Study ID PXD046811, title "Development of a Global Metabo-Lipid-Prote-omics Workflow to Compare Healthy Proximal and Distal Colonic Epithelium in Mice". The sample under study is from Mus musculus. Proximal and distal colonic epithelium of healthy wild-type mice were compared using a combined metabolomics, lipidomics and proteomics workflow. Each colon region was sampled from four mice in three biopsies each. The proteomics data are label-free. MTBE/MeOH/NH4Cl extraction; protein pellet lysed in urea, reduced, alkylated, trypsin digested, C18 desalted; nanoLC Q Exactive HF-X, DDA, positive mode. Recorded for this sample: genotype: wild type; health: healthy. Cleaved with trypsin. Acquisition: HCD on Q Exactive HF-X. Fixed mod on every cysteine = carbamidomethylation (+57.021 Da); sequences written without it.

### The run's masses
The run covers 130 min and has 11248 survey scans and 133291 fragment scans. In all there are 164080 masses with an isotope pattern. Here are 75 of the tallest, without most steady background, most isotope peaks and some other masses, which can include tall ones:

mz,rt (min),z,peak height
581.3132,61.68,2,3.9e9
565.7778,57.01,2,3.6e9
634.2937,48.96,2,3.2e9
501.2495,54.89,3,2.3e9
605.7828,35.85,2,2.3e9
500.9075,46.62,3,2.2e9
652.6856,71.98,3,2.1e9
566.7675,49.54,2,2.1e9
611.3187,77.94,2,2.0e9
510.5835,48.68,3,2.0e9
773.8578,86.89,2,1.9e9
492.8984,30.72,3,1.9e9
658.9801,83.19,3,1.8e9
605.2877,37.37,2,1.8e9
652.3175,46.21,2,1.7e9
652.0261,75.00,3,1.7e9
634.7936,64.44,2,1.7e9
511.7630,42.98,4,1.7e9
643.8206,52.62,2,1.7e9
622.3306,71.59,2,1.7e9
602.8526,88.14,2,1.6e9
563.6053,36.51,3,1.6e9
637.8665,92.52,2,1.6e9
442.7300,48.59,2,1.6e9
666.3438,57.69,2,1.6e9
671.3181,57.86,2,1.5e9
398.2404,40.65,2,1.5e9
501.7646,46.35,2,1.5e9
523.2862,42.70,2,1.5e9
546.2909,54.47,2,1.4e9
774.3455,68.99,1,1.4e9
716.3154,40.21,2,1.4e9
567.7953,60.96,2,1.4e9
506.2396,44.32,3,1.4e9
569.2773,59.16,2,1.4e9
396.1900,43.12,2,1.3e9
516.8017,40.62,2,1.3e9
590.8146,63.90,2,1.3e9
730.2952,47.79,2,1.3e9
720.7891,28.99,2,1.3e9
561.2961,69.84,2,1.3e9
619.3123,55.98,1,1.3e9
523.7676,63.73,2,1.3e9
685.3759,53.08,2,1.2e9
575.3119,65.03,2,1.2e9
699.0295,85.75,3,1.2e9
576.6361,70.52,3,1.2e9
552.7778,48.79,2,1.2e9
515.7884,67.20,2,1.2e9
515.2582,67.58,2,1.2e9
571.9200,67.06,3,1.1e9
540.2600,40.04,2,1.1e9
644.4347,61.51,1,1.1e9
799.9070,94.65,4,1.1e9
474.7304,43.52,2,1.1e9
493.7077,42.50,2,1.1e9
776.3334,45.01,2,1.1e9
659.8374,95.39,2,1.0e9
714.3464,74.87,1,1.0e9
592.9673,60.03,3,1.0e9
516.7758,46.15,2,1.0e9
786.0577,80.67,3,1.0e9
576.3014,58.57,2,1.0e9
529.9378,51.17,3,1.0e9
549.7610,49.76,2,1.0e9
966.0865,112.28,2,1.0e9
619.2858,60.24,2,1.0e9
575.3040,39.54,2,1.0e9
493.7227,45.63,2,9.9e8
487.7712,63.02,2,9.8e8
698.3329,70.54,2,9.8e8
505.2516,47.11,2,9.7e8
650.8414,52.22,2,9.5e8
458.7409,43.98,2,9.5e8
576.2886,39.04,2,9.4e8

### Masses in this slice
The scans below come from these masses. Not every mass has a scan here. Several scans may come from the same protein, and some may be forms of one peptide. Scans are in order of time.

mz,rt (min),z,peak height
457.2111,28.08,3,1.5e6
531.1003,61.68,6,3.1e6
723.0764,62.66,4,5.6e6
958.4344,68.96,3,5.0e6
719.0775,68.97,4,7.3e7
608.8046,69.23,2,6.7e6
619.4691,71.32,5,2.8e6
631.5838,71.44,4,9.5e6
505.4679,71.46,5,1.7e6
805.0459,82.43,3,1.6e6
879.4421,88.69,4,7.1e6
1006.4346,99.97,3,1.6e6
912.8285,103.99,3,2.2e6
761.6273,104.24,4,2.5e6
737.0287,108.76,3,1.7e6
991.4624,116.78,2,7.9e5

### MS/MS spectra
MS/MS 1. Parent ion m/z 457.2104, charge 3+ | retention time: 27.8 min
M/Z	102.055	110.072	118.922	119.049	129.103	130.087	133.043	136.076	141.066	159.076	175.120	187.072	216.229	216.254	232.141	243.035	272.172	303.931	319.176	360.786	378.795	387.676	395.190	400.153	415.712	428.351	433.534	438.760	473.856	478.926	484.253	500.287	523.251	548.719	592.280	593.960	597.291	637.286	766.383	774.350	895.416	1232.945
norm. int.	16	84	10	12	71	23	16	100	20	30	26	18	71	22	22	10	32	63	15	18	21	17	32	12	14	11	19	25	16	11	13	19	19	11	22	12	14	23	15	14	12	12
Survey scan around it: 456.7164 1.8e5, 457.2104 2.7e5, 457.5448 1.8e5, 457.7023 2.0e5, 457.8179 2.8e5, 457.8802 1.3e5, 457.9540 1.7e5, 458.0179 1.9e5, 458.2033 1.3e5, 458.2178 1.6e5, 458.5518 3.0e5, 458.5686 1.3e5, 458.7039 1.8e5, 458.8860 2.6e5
Fragment ions: 175.120 y1; 272.172 y2; 500.287 y4; 319.176 y5 2+; 766.383 y6; 895.416 y7; 592.280 y9 2+; 395.190 y9 3+; 433.534 y10 3+; 187.072 b2; 159.076 a2; 102.055 imm. E; 110.072 imm. H; 133.043 imm. C(cam)
Match: ADCKEEHDIPR 99%
From: Inorganic pyrophosphatase 2, mitochondrial (Ppa2, Q91VM9)

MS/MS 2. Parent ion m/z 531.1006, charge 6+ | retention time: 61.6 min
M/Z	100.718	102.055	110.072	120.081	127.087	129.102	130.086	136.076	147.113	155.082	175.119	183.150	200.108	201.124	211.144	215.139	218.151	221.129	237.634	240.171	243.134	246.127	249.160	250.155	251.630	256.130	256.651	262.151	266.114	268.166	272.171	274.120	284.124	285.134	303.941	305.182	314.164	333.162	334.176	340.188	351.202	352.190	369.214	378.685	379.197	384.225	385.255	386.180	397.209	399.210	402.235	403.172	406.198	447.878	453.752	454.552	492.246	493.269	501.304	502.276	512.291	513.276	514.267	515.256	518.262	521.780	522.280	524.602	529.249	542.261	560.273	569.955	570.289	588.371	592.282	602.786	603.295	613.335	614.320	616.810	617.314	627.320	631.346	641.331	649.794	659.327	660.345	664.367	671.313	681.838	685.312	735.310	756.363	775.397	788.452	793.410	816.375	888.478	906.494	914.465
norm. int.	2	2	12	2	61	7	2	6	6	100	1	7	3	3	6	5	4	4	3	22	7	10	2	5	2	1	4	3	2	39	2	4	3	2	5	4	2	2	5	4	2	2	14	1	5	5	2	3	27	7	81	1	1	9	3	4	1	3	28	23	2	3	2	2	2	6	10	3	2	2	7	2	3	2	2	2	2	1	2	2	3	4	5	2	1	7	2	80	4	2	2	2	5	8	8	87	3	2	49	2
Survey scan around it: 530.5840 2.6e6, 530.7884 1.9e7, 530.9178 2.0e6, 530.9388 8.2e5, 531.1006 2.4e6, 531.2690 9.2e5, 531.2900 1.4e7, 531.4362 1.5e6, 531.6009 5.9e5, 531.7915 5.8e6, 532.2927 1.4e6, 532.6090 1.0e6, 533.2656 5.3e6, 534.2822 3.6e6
Against scan 1, the neutral mass is about 1811.95 Da heavier. Shared peaks include scan 1's y1, y2 and y9 2+.
Fragment ions: 175.119 y1; 272.171 y2; 385.255 y3; 256.130 y6 3+; 592.282 y9 2+; 649.794 y10 2+; 685.312 y11 2+; 569.955 y14 3+; 251.630 b5 2+; 333.162 b6 2+; 454.552 b12 3+; 492.246 b13 3+; 524.602 b14 3+; 102.055 imm. E; 110.072 imm. H; 120.081 imm. F; 136.076 imm. Y; 570.289 y14 3+ M+1
Match: HVAGHYISPFHDIPLKADCKEEHDIPR 90%
From: Inorganic pyrophosphatase 2, mitochondrial (Ppa2, Q91VM9)
Likely co-fragmented peptide: GPLEYVPSAK, 2+, precursor 530.79. Ions: 147.113 y1; 155.082 b2; 218.151 y2; 268.166 b3; 305.182 y3; 397.209 b4; 402.235 y4; 501.304 y5; 560.273 b5; 664.367 y6; 793.410 y7; 906.494 y8; 914.465 b9

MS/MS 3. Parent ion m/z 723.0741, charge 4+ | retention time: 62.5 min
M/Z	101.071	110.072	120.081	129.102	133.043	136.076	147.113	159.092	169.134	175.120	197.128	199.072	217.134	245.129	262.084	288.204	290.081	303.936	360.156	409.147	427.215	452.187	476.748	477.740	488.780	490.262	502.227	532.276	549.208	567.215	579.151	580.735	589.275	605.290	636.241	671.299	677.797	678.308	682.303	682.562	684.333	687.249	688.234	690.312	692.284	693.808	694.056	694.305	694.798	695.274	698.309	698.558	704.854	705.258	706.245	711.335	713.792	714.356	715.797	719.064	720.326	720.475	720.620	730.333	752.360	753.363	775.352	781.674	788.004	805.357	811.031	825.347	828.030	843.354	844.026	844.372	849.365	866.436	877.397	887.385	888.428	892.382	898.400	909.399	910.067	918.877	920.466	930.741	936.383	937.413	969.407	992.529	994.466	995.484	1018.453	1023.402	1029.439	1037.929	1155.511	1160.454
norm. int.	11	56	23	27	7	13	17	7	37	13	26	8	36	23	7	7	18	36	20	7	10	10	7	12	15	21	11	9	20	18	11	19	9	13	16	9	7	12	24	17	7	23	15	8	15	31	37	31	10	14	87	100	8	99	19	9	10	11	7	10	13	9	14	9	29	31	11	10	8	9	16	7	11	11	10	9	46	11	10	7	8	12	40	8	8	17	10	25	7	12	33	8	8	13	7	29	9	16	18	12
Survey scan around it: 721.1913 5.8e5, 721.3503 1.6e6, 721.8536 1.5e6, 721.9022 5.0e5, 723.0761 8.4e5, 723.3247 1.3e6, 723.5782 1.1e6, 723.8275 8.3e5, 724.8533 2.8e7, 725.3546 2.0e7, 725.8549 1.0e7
Fragment ions: 147.113 y1; 490.262 y5; 605.290 y6; 720.326 y7; 1023.402 y10; 1160.454 y11; 580.735 y11 2+; 715.797 y14 2+; 918.877 y18 2+; 969.407 y19 2+; 1037.929 y20 2+; 692.284 y20 3+; 811.031 y24 3+; 849.365 y25 3+; 898.400 y26 3+; 930.741 y27 3+; 698.309 y27 4+; 197.128 b2; 476.748 b9 2+; 129.102 y1-H2O; 636.241 y12-NH3 2+; 684.333 b7-H2O; 169.134 a2; 360.156 PFD internal; 502.227 PFDAA internal; 101.071 imm. Q; 110.072 imm. H; 120.081 imm. F; 698.558 y27 4+ M+1
Match: VPFDAATLHTSTAM[+15.9949]AAQHGMDDDGTGQK 99%
From: Gelsolin (Gsn, P13020)

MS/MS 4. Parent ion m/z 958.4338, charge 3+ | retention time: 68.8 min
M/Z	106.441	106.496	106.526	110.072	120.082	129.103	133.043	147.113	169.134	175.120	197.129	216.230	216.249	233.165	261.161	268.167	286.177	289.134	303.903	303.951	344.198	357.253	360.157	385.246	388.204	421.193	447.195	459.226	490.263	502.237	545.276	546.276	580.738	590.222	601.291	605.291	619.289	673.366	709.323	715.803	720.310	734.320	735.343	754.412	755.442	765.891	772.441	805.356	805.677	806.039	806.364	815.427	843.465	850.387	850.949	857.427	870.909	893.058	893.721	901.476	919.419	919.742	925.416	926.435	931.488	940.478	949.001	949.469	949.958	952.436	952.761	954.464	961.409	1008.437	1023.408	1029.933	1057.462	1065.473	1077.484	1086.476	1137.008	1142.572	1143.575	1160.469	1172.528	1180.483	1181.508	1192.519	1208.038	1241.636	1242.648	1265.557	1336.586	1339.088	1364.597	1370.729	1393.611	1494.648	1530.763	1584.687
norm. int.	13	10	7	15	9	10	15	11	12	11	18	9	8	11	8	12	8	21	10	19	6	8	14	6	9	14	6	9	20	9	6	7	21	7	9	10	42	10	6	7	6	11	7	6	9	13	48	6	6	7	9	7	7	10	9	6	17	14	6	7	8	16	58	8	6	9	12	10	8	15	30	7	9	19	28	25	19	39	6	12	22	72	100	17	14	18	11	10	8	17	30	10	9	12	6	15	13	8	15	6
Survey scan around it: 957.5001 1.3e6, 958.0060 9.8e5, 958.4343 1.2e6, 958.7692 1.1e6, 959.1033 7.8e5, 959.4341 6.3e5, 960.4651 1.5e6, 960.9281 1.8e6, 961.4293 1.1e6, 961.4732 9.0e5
Relative to scan 3, the neutral mass is about 15.99 Da lighter. The peaks in common include scan 3's y1, y5, y6, y7, y10, y11, y11 2+ and y14 2+. Shifted by that mass, divided by the ion's charge: scan 3's y19 2+ to 961.409, y20 2+ to 1029.933, y26 3+ to 893.058, y27 3+ to 925.416.
Fragment ions: 147.113 y1; 490.263 y5; 605.291 y6; 720.310 y7; 1023.408 y10; 1160.469 y11; 580.738 y11 2+; 715.803 y14 2+; 961.409 y19 2+; 1029.933 y20 2+; 1086.476 y21 2+; 1137.008 y22 2+; 1172.528 y23 2+; 1208.038 y24 2+; 1265.557 y25 2+; 1339.088 y26 2+; 893.058 y26 3+; 925.416 y27 3+; 197.129 b2; 344.198 b3; 459.226 b4; 601.291 b6; 815.427 b8; 1241.636 b12; 857.427 b17 2+; 954.464 b19 2+; 1077.484 b21 2+; 1192.519 b23 2+; 129.103 y1-H2O; 169.134 a2; 952.436 parent-H2O 3+; 952.761 parent-NH3 3+; 268.167 ATL-H2O internal; 286.177 ATL internal; 360.157 PFD internal; 110.072 imm. H; 120.082 imm. F
Match: VPFDAATLHTSTAMAAQHGMDDDGTGQK 99%
From: Gelsolin (Gsn, P13020)

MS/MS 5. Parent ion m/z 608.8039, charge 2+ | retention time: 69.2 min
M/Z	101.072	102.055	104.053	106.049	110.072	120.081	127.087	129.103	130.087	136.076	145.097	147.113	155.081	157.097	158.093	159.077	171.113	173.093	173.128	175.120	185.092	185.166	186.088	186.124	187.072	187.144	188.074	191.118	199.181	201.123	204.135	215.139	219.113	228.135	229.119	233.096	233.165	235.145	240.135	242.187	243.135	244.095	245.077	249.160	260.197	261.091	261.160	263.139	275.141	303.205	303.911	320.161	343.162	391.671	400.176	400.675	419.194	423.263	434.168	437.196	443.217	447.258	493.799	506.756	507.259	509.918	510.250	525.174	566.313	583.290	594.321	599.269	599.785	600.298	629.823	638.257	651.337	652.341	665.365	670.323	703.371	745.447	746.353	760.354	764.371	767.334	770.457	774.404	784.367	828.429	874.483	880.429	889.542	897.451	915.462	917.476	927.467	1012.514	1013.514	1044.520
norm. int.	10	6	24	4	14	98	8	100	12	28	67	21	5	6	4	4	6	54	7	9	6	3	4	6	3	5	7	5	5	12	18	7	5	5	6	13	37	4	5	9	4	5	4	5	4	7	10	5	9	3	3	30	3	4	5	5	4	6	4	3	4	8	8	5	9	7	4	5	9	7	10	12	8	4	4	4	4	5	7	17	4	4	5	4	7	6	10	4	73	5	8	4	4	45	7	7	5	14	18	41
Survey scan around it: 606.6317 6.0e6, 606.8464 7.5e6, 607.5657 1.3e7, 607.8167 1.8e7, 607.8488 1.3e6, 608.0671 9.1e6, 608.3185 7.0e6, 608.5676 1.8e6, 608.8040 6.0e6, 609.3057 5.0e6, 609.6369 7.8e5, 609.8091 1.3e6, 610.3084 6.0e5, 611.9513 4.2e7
Fragment ions: 147.113 y1; 260.197 y2; 423.263 y3; 583.290 y4; 670.323 y5; 784.367 y6; 897.451 y7; 1044.520 y8; 173.093 b2; 320.161 b3; 129.103 y1-H2O; 130.087 y1-NH3; 242.187 y2-H2O; 767.334 y6-NH3; 880.429 y7-NH3; 155.081 b2-H2O; 145.097 a2; 600.298 parent-NH3 2+; 191.118 AF-CO internal; 219.113 AF internal; 228.135 IN internal; 233.165 FI-CO internal; 261.160 FI internal; 525.174 NSCY internal; 120.081 imm. F; 136.076 imm. Y
Match: TAFINSCYIK 99%
From: Large ribosomal subunit protein mL44 (Mrpl44, Q9CY73)
Likely co-fragmented peptide: MEKGEHSIVYLKPSYAFGSVGK, 4+, precursor 607.57. Ions: 204.135 y2; 261.091 b2; 303.205 y3; 447.258 y5; 665.365 y7; 828.429 y8; 915.462 y9; 1012.514 y10

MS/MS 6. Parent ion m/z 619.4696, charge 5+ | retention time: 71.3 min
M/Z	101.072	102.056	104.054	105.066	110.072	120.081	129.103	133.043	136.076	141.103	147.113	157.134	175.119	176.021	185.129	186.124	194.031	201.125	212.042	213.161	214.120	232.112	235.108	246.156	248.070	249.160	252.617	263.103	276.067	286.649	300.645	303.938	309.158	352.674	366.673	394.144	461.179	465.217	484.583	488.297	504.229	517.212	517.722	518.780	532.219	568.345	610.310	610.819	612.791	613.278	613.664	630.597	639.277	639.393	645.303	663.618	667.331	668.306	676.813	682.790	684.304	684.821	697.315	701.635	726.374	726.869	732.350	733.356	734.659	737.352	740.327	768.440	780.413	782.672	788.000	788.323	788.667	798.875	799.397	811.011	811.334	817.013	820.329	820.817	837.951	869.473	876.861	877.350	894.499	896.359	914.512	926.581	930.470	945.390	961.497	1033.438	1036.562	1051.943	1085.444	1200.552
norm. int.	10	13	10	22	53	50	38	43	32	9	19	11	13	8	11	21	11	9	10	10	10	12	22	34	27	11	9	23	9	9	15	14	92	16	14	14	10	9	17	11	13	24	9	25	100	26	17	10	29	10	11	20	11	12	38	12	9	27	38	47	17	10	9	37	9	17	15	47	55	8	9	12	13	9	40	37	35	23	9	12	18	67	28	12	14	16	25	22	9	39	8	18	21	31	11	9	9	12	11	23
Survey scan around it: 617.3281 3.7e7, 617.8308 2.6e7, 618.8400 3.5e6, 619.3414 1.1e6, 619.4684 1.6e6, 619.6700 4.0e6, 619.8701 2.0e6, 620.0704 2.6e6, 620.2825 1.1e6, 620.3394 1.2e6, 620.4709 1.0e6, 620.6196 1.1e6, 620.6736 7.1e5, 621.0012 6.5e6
Fragment ions: 175.119 y1; 246.156 y2; 896.359 y7; 517.212 y8 2+; 639.277 y10 2+; 682.790 y11 2+; 820.329 y13 2+; 876.861 y14 2+; 945.390 y15 2+; 630.597 y15 3+; 663.618 y16 3+; 1051.943 y17 2+; 701.635 y17 3+; 734.659 y18 3+; 788.000 y19 3+; 817.013 y20 3+; 276.067 b2; 461.179 b4; 532.219 b5; 645.303 b6; 366.673 b7 2+; 133.043 a1; 248.070 a2; 157.134 AI-CO internal; 185.129 AI internal; 186.124 KG internal; 201.125 IS internal; 214.120 VN internal; 102.056 imm. E; 104.054 imm. M; 110.072 imm. H; 120.081 imm. F
Match: CDKGAISCVNVHICDSPFHCTMEEAR 99%
From: Inorganic pyrophosphatase 2, mitochondrial (Ppa2, Q91VM9)

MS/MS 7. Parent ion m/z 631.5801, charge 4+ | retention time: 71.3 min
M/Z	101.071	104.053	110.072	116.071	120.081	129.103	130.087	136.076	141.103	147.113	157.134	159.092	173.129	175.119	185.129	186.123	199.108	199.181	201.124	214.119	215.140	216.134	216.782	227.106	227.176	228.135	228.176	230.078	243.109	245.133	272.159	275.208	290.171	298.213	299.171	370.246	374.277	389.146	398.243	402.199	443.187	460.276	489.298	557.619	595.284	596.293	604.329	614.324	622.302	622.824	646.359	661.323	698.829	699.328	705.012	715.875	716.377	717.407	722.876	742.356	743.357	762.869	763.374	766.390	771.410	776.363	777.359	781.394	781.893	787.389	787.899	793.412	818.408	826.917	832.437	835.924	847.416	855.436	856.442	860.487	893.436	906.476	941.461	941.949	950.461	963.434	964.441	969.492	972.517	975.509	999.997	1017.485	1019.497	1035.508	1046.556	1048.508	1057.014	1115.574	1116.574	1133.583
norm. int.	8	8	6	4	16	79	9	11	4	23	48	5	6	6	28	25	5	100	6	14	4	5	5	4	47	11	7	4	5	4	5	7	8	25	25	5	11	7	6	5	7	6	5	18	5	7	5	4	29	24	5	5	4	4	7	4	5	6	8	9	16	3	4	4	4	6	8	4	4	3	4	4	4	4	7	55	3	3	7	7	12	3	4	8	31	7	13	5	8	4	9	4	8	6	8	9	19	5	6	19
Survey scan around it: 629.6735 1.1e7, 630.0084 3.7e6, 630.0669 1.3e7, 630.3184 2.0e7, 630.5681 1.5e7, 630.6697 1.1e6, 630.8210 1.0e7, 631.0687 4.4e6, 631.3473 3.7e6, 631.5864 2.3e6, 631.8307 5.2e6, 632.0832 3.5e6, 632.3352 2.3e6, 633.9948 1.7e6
Fragment ions: 147.113 y1; 275.208 y2; 374.277 y3; 489.298 y4; 604.329 y5; 717.407 y6; 832.437 y7; 969.492 y8; 1116.574 y9; 722.876 y12 2+; 787.389 y13 2+; 835.924 y14 2+; 557.619 y14 3+; 893.436 y15 2+; 950.461 y16 2+; 999.997 y17 2+; 1057.014 y18 2+; 705.012 y18 3+; 766.390 y20 3+; 227.176 b2; 298.213 b3; 129.103 y1-H2O; 130.087 y1-NH3; 614.324 y10-NH3 2+; 826.917 y14-H2O 2+; 941.461 y16-H2O 2+; 941.949 y16-NH3 2+; 1048.508 y18-NH3 2+; 1133.583 b11-NH3; 199.181 a2; 157.134 IA-CO internal; 185.129 IA internal; 186.123 NV-CO internal; 214.119 NV internal; 228.135 IN internal; 230.078 ND internal; 299.171 AIN internal; 398.243 AINV internal; 443.187 NVND internal; 110.072 imm. H; 120.081 imm. F
Match: IIAINVNDPEAEKFHDIDDVKK 90%
From: Inorganic pyrophosphatase 2, mitochondrial (Ppa2, Q91VM9)

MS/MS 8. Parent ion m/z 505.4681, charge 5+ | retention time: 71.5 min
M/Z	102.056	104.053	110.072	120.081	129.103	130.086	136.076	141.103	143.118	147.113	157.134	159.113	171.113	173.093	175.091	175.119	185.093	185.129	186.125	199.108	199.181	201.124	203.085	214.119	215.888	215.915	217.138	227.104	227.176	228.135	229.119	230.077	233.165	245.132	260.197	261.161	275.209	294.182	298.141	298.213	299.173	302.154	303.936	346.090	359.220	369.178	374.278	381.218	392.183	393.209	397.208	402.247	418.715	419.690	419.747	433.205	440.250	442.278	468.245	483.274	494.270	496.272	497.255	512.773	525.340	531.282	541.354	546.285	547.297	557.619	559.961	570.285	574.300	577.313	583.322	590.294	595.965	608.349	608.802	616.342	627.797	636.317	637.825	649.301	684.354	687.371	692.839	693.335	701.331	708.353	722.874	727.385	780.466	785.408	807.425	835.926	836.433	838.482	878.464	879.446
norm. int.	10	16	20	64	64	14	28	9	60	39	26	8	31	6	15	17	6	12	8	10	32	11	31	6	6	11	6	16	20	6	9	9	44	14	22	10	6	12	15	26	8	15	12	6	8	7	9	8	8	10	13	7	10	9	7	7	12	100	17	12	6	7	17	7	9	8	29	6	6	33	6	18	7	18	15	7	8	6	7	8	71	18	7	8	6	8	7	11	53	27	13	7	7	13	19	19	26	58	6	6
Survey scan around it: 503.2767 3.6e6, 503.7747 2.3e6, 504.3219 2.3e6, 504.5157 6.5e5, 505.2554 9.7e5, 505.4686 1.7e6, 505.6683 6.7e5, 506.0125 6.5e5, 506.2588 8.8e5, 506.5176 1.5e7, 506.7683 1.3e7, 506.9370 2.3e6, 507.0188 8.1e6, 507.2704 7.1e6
The same neutral mass as scan 7, at another charge and at about the same time. Recurring here: scan 7's b2, b3, y1, y2, y3, y12 2+, y14 2+ and y14 3+.
Fragment ions: 147.113 y1; 275.209 y2; 374.278 y3; 722.874 y12 2+; 835.926 y14 2+; 557.619 y14 3+; 595.965 y15 3+; 227.176 b2; 298.213 b3; 525.340 b5; 129.103 y1-H2O; 130.086 y1-NH3; 199.181 a2; 102.056 imm. E; 110.072 imm. H; 120.081 imm. F; 836.433 y14 2+ M+1
Match: IIAINVNDPEAEKFHDIDDVKK 90%
From: Inorganic pyrophosphatase 2, mitochondrial (Ppa2, Q91VM9)

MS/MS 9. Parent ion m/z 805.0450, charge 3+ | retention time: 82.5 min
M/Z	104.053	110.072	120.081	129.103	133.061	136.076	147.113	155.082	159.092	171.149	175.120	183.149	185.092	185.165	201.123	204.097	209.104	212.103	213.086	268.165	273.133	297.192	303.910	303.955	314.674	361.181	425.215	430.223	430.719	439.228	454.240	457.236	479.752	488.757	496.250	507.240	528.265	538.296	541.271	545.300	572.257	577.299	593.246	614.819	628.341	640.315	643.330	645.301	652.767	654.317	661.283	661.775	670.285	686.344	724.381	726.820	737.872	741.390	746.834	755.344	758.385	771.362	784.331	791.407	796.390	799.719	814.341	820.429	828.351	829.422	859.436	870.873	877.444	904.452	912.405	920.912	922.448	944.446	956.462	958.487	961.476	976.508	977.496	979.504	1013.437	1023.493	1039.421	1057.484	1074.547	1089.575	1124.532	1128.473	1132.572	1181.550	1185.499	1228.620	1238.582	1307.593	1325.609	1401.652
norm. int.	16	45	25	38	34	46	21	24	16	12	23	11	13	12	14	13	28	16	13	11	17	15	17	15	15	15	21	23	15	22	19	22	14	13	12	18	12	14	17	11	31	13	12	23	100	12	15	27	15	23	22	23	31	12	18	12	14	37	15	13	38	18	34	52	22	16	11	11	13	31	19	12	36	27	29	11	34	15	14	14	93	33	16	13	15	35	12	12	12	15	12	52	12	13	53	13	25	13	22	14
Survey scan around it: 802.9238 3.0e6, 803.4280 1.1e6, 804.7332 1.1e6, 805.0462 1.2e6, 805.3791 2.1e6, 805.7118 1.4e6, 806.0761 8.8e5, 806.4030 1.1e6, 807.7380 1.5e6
Fragment ions: 133.061 y1; 204.097 y2; 454.240 y4; 541.271 y5; 741.390 y7; 904.452 y8; 961.476 y9; 1074.547 y10; 1228.620 y12; 614.819 y12 2+; 643.330 y13 2+; 457.236 b3; 572.257 b4; 784.331 b6; 912.405 b7; 1013.437 b8; 1128.473 b9; 1185.499 b10; 593.246 b10 2+; 670.285 b12 2+; 726.820 b13 2+; 755.344 b14 2+; 944.446 y9-NH3; 439.228 b3-H2O; 661.283 b12-H2O 2+; 661.775 b12-NH3 2+; 746.834 b14-NH3 2+; 828.351 b15-NH3 2+; 273.133 a2; 212.103 GPG internal; 268.165 PGL internal; 425.215 LSSH internal; 110.072 imm. H; 136.076 imm. Y; 159.092 imm. W
Match: NWRDPDQTDGPGLGYLSSHIAN 99%
From: Gelsolin (Gsn, P13020)

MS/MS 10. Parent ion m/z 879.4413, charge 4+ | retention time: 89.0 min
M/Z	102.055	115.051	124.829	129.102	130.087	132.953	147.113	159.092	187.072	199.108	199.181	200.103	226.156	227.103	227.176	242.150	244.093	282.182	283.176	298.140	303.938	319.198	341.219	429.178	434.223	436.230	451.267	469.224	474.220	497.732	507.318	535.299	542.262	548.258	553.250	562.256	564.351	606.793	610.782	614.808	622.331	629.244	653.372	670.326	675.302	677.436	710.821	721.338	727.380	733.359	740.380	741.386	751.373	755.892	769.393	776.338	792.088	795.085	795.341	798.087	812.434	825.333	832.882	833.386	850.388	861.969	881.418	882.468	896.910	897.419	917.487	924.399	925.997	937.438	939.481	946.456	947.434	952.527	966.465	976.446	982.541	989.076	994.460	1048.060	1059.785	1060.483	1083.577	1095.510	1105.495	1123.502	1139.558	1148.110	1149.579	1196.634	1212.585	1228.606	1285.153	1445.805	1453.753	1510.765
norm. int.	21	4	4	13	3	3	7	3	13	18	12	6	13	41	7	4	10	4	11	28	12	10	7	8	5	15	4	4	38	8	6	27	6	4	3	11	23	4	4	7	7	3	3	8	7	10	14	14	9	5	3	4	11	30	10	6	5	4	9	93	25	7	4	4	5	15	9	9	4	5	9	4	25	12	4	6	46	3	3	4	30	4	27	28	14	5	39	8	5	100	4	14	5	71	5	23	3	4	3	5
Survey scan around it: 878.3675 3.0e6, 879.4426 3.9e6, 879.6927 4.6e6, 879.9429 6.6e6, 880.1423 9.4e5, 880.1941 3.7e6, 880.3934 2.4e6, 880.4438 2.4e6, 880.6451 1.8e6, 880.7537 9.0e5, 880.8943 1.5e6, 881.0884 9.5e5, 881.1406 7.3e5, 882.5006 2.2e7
Fragment ions: 147.113 y1; 319.198 y3; 434.223 y4; 721.338 y7; 850.388 y8; 947.434 y9; 474.220 y9 2+; 1228.606 y12; 614.808 y12 2+; 1453.753 y14; 727.380 y14 2+; 1510.765 y15; 755.892 y15 2+; 812.434 y16 2+; 861.969 y17 2+; 925.997 y18 2+; 982.541 y19 2+; 1048.060 y20 2+; 1083.577 y21 2+; 1148.110 y22 2+; 1196.634 y23 2+; 798.087 y23 3+; 200.103 b2; 436.230 b4; 535.299 b5; 622.331 b6; 751.373 b7; 937.438 b9; 469.224 b9 2+; 994.460 b10; 497.732 b10 2+; 1123.502 b11; 562.256 b11 2+; 610.782 b12 2+; 675.302 b13 2+; 710.821 b14 2+; 776.338 b15 2+; 832.882 b16 2+; 896.910 b17 2+; 946.456 b18 2+; 129.102 y1-H2O; 130.087 y1-NH3; 917.487 y18-NH3 2+; 733.359 b7-H2O; 976.446 b10-H2O; 1105.495 b11-H2O; 553.250 b11-H2O 2+; 966.465 a10; 1095.510 a11; 115.051 GG internal; 187.072 EG internal; 199.108 EP-CO internal; 226.156 PK internal; 227.103 EP internal; 242.150 LQ internal; 244.093 EGG internal; 282.182 PAL internal; 283.176 GPK internal; 298.140 PEA internal; 341.219 LQV internal; 429.178 PEAM internal; 542.262 PEAML internal; 629.244 PEGTED internal; 670.326 PEAMLQ internal; 102.055 imm. E; 833.386 b16 2+ M+1; 897.419 b17 2+ M+1
Match: AQVHVSEEGGEPEAMLQVLGPKPALPEGTEDTAK 99%
From: Gelsolin (Gsn, P13020)

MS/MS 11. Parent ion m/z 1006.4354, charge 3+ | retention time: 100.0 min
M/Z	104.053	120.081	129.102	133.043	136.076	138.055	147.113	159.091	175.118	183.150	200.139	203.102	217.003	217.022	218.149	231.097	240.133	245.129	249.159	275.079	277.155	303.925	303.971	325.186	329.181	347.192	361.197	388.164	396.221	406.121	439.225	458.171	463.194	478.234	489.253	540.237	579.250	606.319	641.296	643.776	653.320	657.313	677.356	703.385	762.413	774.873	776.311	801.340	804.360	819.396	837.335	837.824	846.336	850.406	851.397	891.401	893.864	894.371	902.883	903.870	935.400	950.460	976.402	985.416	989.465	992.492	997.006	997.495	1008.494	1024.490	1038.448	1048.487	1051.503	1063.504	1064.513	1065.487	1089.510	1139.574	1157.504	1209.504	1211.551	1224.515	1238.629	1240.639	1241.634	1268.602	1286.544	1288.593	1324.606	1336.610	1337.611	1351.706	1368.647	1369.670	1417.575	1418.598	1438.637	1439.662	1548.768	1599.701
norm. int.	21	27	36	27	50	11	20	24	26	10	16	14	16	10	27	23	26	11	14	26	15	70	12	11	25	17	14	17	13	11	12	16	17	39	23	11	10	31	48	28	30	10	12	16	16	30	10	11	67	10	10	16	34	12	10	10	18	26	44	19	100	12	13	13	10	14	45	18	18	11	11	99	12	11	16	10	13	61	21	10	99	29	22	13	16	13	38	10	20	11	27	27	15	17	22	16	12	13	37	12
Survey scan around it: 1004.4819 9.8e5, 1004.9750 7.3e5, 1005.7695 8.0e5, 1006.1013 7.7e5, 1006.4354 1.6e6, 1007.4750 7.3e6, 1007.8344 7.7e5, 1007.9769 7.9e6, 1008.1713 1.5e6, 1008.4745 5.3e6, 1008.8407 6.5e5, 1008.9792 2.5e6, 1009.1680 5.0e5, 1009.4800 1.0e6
Fragment ions: 147.113 y1; 218.149 y2; 347.192 y3; 478.234 y4; 641.296 y5; 804.360 y6; 935.400 y7; 1048.487 y8; 1211.551 y9; 231.097 b2; 540.237 b5; 653.320 b6; 1157.504 b12; 579.250 b12 2+; 1286.544 b13; 643.776 b13 2+; 1417.575 b14; 846.336 b16 2+; 902.883 b17 2+; 129.102 y1-H2O; 200.139 y2-H2O; 329.181 y3-H2O; 850.406 b9-H2O; 837.335 b16-H2O 2+; 837.824 b16-NH3 2+; 893.864 b17-H2O 2+; 894.371 b17-NH3 2+; 203.102 a2; 249.159 LY-CO internal; 275.079 CN internal; 277.155 LY internal; 388.164 CNL internal; 406.121 MCN internal; 458.171 MYY internal; 104.053 imm. M; 133.043 imm. C(cam); 136.076 imm. Y
Match: TEATHIGGTSSDEMCNLYIMYYMEAK picked at isotope +2 65%; else TEATHIGGTSSDEMCN[+0.9840]LYIMYYMEAK picked at isotope +1 30%
A deamidated peptide is hard to tell from a heavier isotope of the unmodified one.
From: Peptidyl-glycine alpha-amidating monooxygenase (Pam, P97467)

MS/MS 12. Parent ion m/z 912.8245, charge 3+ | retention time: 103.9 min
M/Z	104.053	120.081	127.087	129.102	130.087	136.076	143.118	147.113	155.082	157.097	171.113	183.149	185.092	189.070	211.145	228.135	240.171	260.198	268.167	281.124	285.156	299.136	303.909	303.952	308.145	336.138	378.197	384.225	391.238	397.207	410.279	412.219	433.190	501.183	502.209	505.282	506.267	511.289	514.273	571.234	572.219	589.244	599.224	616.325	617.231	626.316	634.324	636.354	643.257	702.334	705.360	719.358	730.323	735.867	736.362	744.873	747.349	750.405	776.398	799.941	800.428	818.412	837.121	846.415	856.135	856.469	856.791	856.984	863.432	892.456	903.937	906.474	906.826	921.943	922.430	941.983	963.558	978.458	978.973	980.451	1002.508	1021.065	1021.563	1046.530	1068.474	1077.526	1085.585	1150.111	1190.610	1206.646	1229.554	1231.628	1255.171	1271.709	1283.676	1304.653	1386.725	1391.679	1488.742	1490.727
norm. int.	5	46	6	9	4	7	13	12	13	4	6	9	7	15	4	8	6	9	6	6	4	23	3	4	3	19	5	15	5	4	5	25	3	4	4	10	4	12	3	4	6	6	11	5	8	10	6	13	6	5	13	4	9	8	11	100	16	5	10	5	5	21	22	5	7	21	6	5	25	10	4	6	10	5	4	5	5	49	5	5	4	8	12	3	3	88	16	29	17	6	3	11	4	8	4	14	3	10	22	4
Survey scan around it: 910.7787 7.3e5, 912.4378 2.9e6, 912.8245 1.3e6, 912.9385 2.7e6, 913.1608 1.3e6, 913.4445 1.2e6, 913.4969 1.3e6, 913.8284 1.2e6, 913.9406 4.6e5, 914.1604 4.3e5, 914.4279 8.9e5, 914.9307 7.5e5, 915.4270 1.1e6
Fragment ions: 147.113 y1; 378.197 y4; 506.267 y5; 1271.709 y12; 636.354 y12 2+; 1386.725 y13; 750.405 y14 2+; 799.941 y15 2+; 856.469 y16 2+; 963.558 y18 2+; 1021.065 y19 2+; 1085.585 y20 2+; 1150.111 y21 2+; 1206.646 y22 2+; 1255.171 y23 2+; 837.121 y23 3+; 1283.676 y24 2+; 171.113 b2; 228.135 b3; 129.102 y1-H2O; 130.087 y1-NH3; 143.118 a2; 906.826 parent-H2O 3+; 1021.563 y19 2+ M+1
Match: GLGPIEEDTILVIDPNKAEILQSSGK 99%
From: Peptidyl-glycine alpha-amidating monooxygenase (Pam, P97467)
Likely co-fragmented peptide: MGFPSNIVDSAAENMIK, 2+, precursor 912.43. Ions: 189.070 b2; 260.198 y2; 336.138 b3; 391.238 y3; 433.190 b4; 505.282 y4; 634.324 y5; 705.360 y6; 747.349 b7; 776.398 y7; 846.415 b8; 863.432 y8; 978.458 y9; 1077.526 y10; 1190.610 y11; 1304.653 y12; 1391.679 y13; 1488.742 y14

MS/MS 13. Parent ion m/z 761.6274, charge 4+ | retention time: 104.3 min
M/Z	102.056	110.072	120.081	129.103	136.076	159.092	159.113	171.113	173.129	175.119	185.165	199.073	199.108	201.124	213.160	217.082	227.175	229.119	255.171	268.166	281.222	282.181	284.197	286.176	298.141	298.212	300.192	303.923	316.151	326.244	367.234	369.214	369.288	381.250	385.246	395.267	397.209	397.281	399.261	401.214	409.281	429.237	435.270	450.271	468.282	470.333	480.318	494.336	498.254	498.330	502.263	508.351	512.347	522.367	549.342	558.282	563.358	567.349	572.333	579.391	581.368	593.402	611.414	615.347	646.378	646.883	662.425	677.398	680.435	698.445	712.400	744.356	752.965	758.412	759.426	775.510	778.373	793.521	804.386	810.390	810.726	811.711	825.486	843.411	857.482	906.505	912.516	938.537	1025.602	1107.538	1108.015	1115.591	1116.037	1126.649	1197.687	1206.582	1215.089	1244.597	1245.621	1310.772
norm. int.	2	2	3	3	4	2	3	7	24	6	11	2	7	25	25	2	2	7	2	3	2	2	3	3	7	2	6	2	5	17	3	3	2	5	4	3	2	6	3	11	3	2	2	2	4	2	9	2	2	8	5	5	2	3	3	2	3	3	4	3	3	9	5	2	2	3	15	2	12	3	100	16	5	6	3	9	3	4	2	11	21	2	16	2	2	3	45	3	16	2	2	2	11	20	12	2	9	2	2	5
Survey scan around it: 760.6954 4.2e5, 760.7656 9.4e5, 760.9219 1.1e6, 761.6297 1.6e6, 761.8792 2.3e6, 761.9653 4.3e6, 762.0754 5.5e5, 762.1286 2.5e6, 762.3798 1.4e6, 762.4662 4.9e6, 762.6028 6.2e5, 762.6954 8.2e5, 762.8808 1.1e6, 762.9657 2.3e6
Fragment ions: 175.119 y1; 435.270 y3; 572.333 y4; 758.412 y5; 857.482 y6; 558.282 y8 2+; 1244.597 y9; 1116.037 y18 2+; 744.356 y18 3+; 1215.089 y20 2+; 810.390 y20 3+; 843.411 y21 3+; 201.124 b2; 300.192 b3; 429.237 b4; 615.347 b6; 712.400 b7; 1107.538 y18-NH3 2+; 1206.582 y20-NH3 2+; 282.181 b3-H2O; 498.254 b5-H2O; 173.129 a2; 298.141 VES-H2O internal; 316.151 VES internal; 102.056 imm. E; 110.072 imm. H; 120.081 imm. F; 159.092 imm. W; 810.726 y20 3+ M+1
Match: SLVESVPTPSMNKESNVEEEVWHFLR 99%
From: Inorganic pyrophosphatase 2, mitochondrial (Ppa2, Q91VM9)
Likely co-fragmented peptide: VLLATLSIPITPER, 2+, precursor 761.96. Ions: 213.160 b2; 326.244 b3; 397.281 b4; 401.214 y3; 498.330 b5; 502.263 y4; 611.414 b6; 698.445 b7; 825.486 y7; 912.516 y8; 1025.602 y9; 1126.649 y10; 1197.687 y11; 1310.772 y12

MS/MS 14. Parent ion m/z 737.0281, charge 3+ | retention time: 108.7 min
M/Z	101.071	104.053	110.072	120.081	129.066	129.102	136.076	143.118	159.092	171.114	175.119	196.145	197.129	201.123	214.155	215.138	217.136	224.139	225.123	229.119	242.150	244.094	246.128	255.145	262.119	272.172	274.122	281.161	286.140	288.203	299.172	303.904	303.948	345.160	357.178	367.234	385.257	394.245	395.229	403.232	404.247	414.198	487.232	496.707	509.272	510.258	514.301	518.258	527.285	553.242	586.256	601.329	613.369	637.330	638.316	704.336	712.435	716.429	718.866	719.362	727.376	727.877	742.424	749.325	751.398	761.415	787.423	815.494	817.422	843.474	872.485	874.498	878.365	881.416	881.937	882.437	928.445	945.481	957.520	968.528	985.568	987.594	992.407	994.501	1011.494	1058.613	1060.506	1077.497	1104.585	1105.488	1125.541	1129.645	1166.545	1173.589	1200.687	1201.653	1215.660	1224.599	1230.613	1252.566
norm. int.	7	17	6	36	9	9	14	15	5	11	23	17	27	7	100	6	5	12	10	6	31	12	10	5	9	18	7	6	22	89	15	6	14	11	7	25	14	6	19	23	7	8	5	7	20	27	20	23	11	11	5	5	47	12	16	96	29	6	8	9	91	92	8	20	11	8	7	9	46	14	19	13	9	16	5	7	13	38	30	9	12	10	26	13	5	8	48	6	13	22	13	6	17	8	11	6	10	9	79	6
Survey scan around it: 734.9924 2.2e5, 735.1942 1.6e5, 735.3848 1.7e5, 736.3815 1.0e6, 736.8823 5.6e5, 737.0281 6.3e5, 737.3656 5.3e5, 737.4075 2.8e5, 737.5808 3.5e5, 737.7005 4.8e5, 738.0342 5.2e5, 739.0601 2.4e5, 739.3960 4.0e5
Fragment ions: 175.119 y1; 272.172 y2; 385.257 y3; 514.301 y4; 613.369 y5; 712.435 y6; 843.474 y7; 957.520 y8; 1104.585 y9; 586.256 b5; 749.325 b6; 878.365 b7; 992.407 b8; 496.707 b8 2+; 1105.488 b9; 553.242 b9 2+; 1252.566 b10; 255.145 y2-NH3; 1060.506 y17-H2O 2+; 1077.497 a9; 357.178 ENL internal; 104.053 imm. M; 120.081 imm. F; 136.076 imm. Y
Match: ARNDEYENLFNMVVEIPR 99%
From: Inorganic pyrophosphatase 2, mitochondrial (Ppa2, Q91VM9)
Likely co-fragmented peptide: CLAAALIVLTESGR, 2+, precursor 737.41. Ions: 274.122 b2; 345.160 b3; 487.232 b5; 761.415 y7; 874.498 y8

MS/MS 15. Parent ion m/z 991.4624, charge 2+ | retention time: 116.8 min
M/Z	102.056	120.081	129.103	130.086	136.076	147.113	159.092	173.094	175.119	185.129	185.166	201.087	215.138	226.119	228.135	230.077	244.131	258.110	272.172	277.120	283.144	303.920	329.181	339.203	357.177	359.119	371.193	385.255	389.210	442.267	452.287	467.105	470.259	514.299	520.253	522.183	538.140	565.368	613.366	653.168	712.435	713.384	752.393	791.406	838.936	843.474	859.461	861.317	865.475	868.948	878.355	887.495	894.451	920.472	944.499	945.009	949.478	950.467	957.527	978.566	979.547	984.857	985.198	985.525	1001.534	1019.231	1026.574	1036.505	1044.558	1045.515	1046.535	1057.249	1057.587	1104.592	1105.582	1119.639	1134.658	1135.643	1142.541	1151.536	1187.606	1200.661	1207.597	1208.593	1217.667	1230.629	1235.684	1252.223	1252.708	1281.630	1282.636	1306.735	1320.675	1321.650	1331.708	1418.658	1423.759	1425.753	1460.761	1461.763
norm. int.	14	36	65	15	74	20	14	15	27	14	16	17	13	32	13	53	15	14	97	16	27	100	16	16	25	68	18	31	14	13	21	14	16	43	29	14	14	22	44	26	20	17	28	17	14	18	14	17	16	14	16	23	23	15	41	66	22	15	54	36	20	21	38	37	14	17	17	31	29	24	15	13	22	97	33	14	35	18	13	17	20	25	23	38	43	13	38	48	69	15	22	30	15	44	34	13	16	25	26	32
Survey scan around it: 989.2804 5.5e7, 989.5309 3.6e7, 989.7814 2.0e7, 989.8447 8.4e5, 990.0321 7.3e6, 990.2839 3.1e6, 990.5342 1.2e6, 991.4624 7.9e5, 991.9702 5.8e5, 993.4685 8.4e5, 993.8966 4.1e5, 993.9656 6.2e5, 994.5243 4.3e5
Against scan 14, the neutral mass is about 227.15 Da lighter. Recurring here: that scan's y2, y3, y4, y5, y6, y7, y8 and y9. Shifted by that mass: scan 14's b6 to 522.183 (b4 here), b9 to 878.355 (b7 here).
Fragment ions: 175.119 y1; 272.172 y2; 385.255 y3; 514.299 y4; 613.366 y5; 712.435 y6; 843.474 y7; 957.527 y8; 1104.592 y9; 1217.667 y10; 1331.708 y11; 1460.761 y12; 230.077 b2; 359.119 b3; 522.183 b4; 878.355 b7; 470.259 y8-H2O 2+; 861.317 b7-NH3; 357.177 ENL internal; 102.056 imm. E; 120.081 imm. F; 136.076 imm. Y; 1461.763 y12 M+1
Match: NDEYENLFNMVVEIPR 90%
From: Inorganic pyrophosphatase 2, mitochondrial (Ppa2, Q91VM9)

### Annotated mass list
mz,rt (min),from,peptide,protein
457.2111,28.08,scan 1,ADCKEEHDIPR,Ppa2
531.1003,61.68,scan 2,HVAGHYISPFHDIPLKADCKEEHDIPR,Ppa2
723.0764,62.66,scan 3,VPFDAATLHTSTAM[+15.9949]AAQHGMDDDGTGQK,Gsn
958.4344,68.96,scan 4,VPFDAATLHTSTAMAAQHGMDDDGTGQK,Gsn
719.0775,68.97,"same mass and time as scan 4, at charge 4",VPFDAATLHTSTAMAAQHGMDDDGTGQK,Gsn
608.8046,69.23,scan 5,TAFINSCYIK,Mrpl44
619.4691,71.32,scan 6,CDKGAISCVNVHICDSPFHCTMEEAR,Ppa2
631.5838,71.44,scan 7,IIAINVNDPEAEKFHDIDDVKK,Ppa2
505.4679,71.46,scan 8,IIAINVNDPEAEKFHDIDDVKK,Ppa2
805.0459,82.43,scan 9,NWRDPDQTDGPGLGYLSSHIAN,Gsn
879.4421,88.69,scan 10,AQVHVSEEGGEPEAMLQVLGPKPALPEGTEDTAK,Gsn
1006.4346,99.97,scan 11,TEATHIGGTSSDEMCNLYIMYYMEAK picked at isotope +2 (uncertain),Pam
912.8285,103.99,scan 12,GLGPIEEDTILVIDPNKAEILQSSGK,Pam
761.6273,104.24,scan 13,SLVESVPTPSMNKESNVEEEVWHFLR,Ppa2
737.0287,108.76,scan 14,ARNDEYENLFNMVVEIPR,Ppa2
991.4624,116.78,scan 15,NDEYENLFNMVVEIPR,Ppa2

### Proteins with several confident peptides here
- Scans 1, 2, 6, 7, 8, 13, 14 and 15: 7 peptides of Inorganic pyrophosphatase 2, mitochondrial (Ppa2, Q91VM9). These scans cover residues 49-75, 78-95, 199-220 and 278-329 of its 330 residues.
- Scans 3, 4, 9 and 10: 3 peptides of Gelsolin (Gsn, P13020). These scans cover residues 254-287, 393-414 and 418-445 of its 780 residues.
- Scans 11 and 12: 2 peptides of Peptidyl-glycine alpha-amidating monooxygenase (Pam, P97467). These scans cover residues 300-325 and 553-578 of its 979 residues.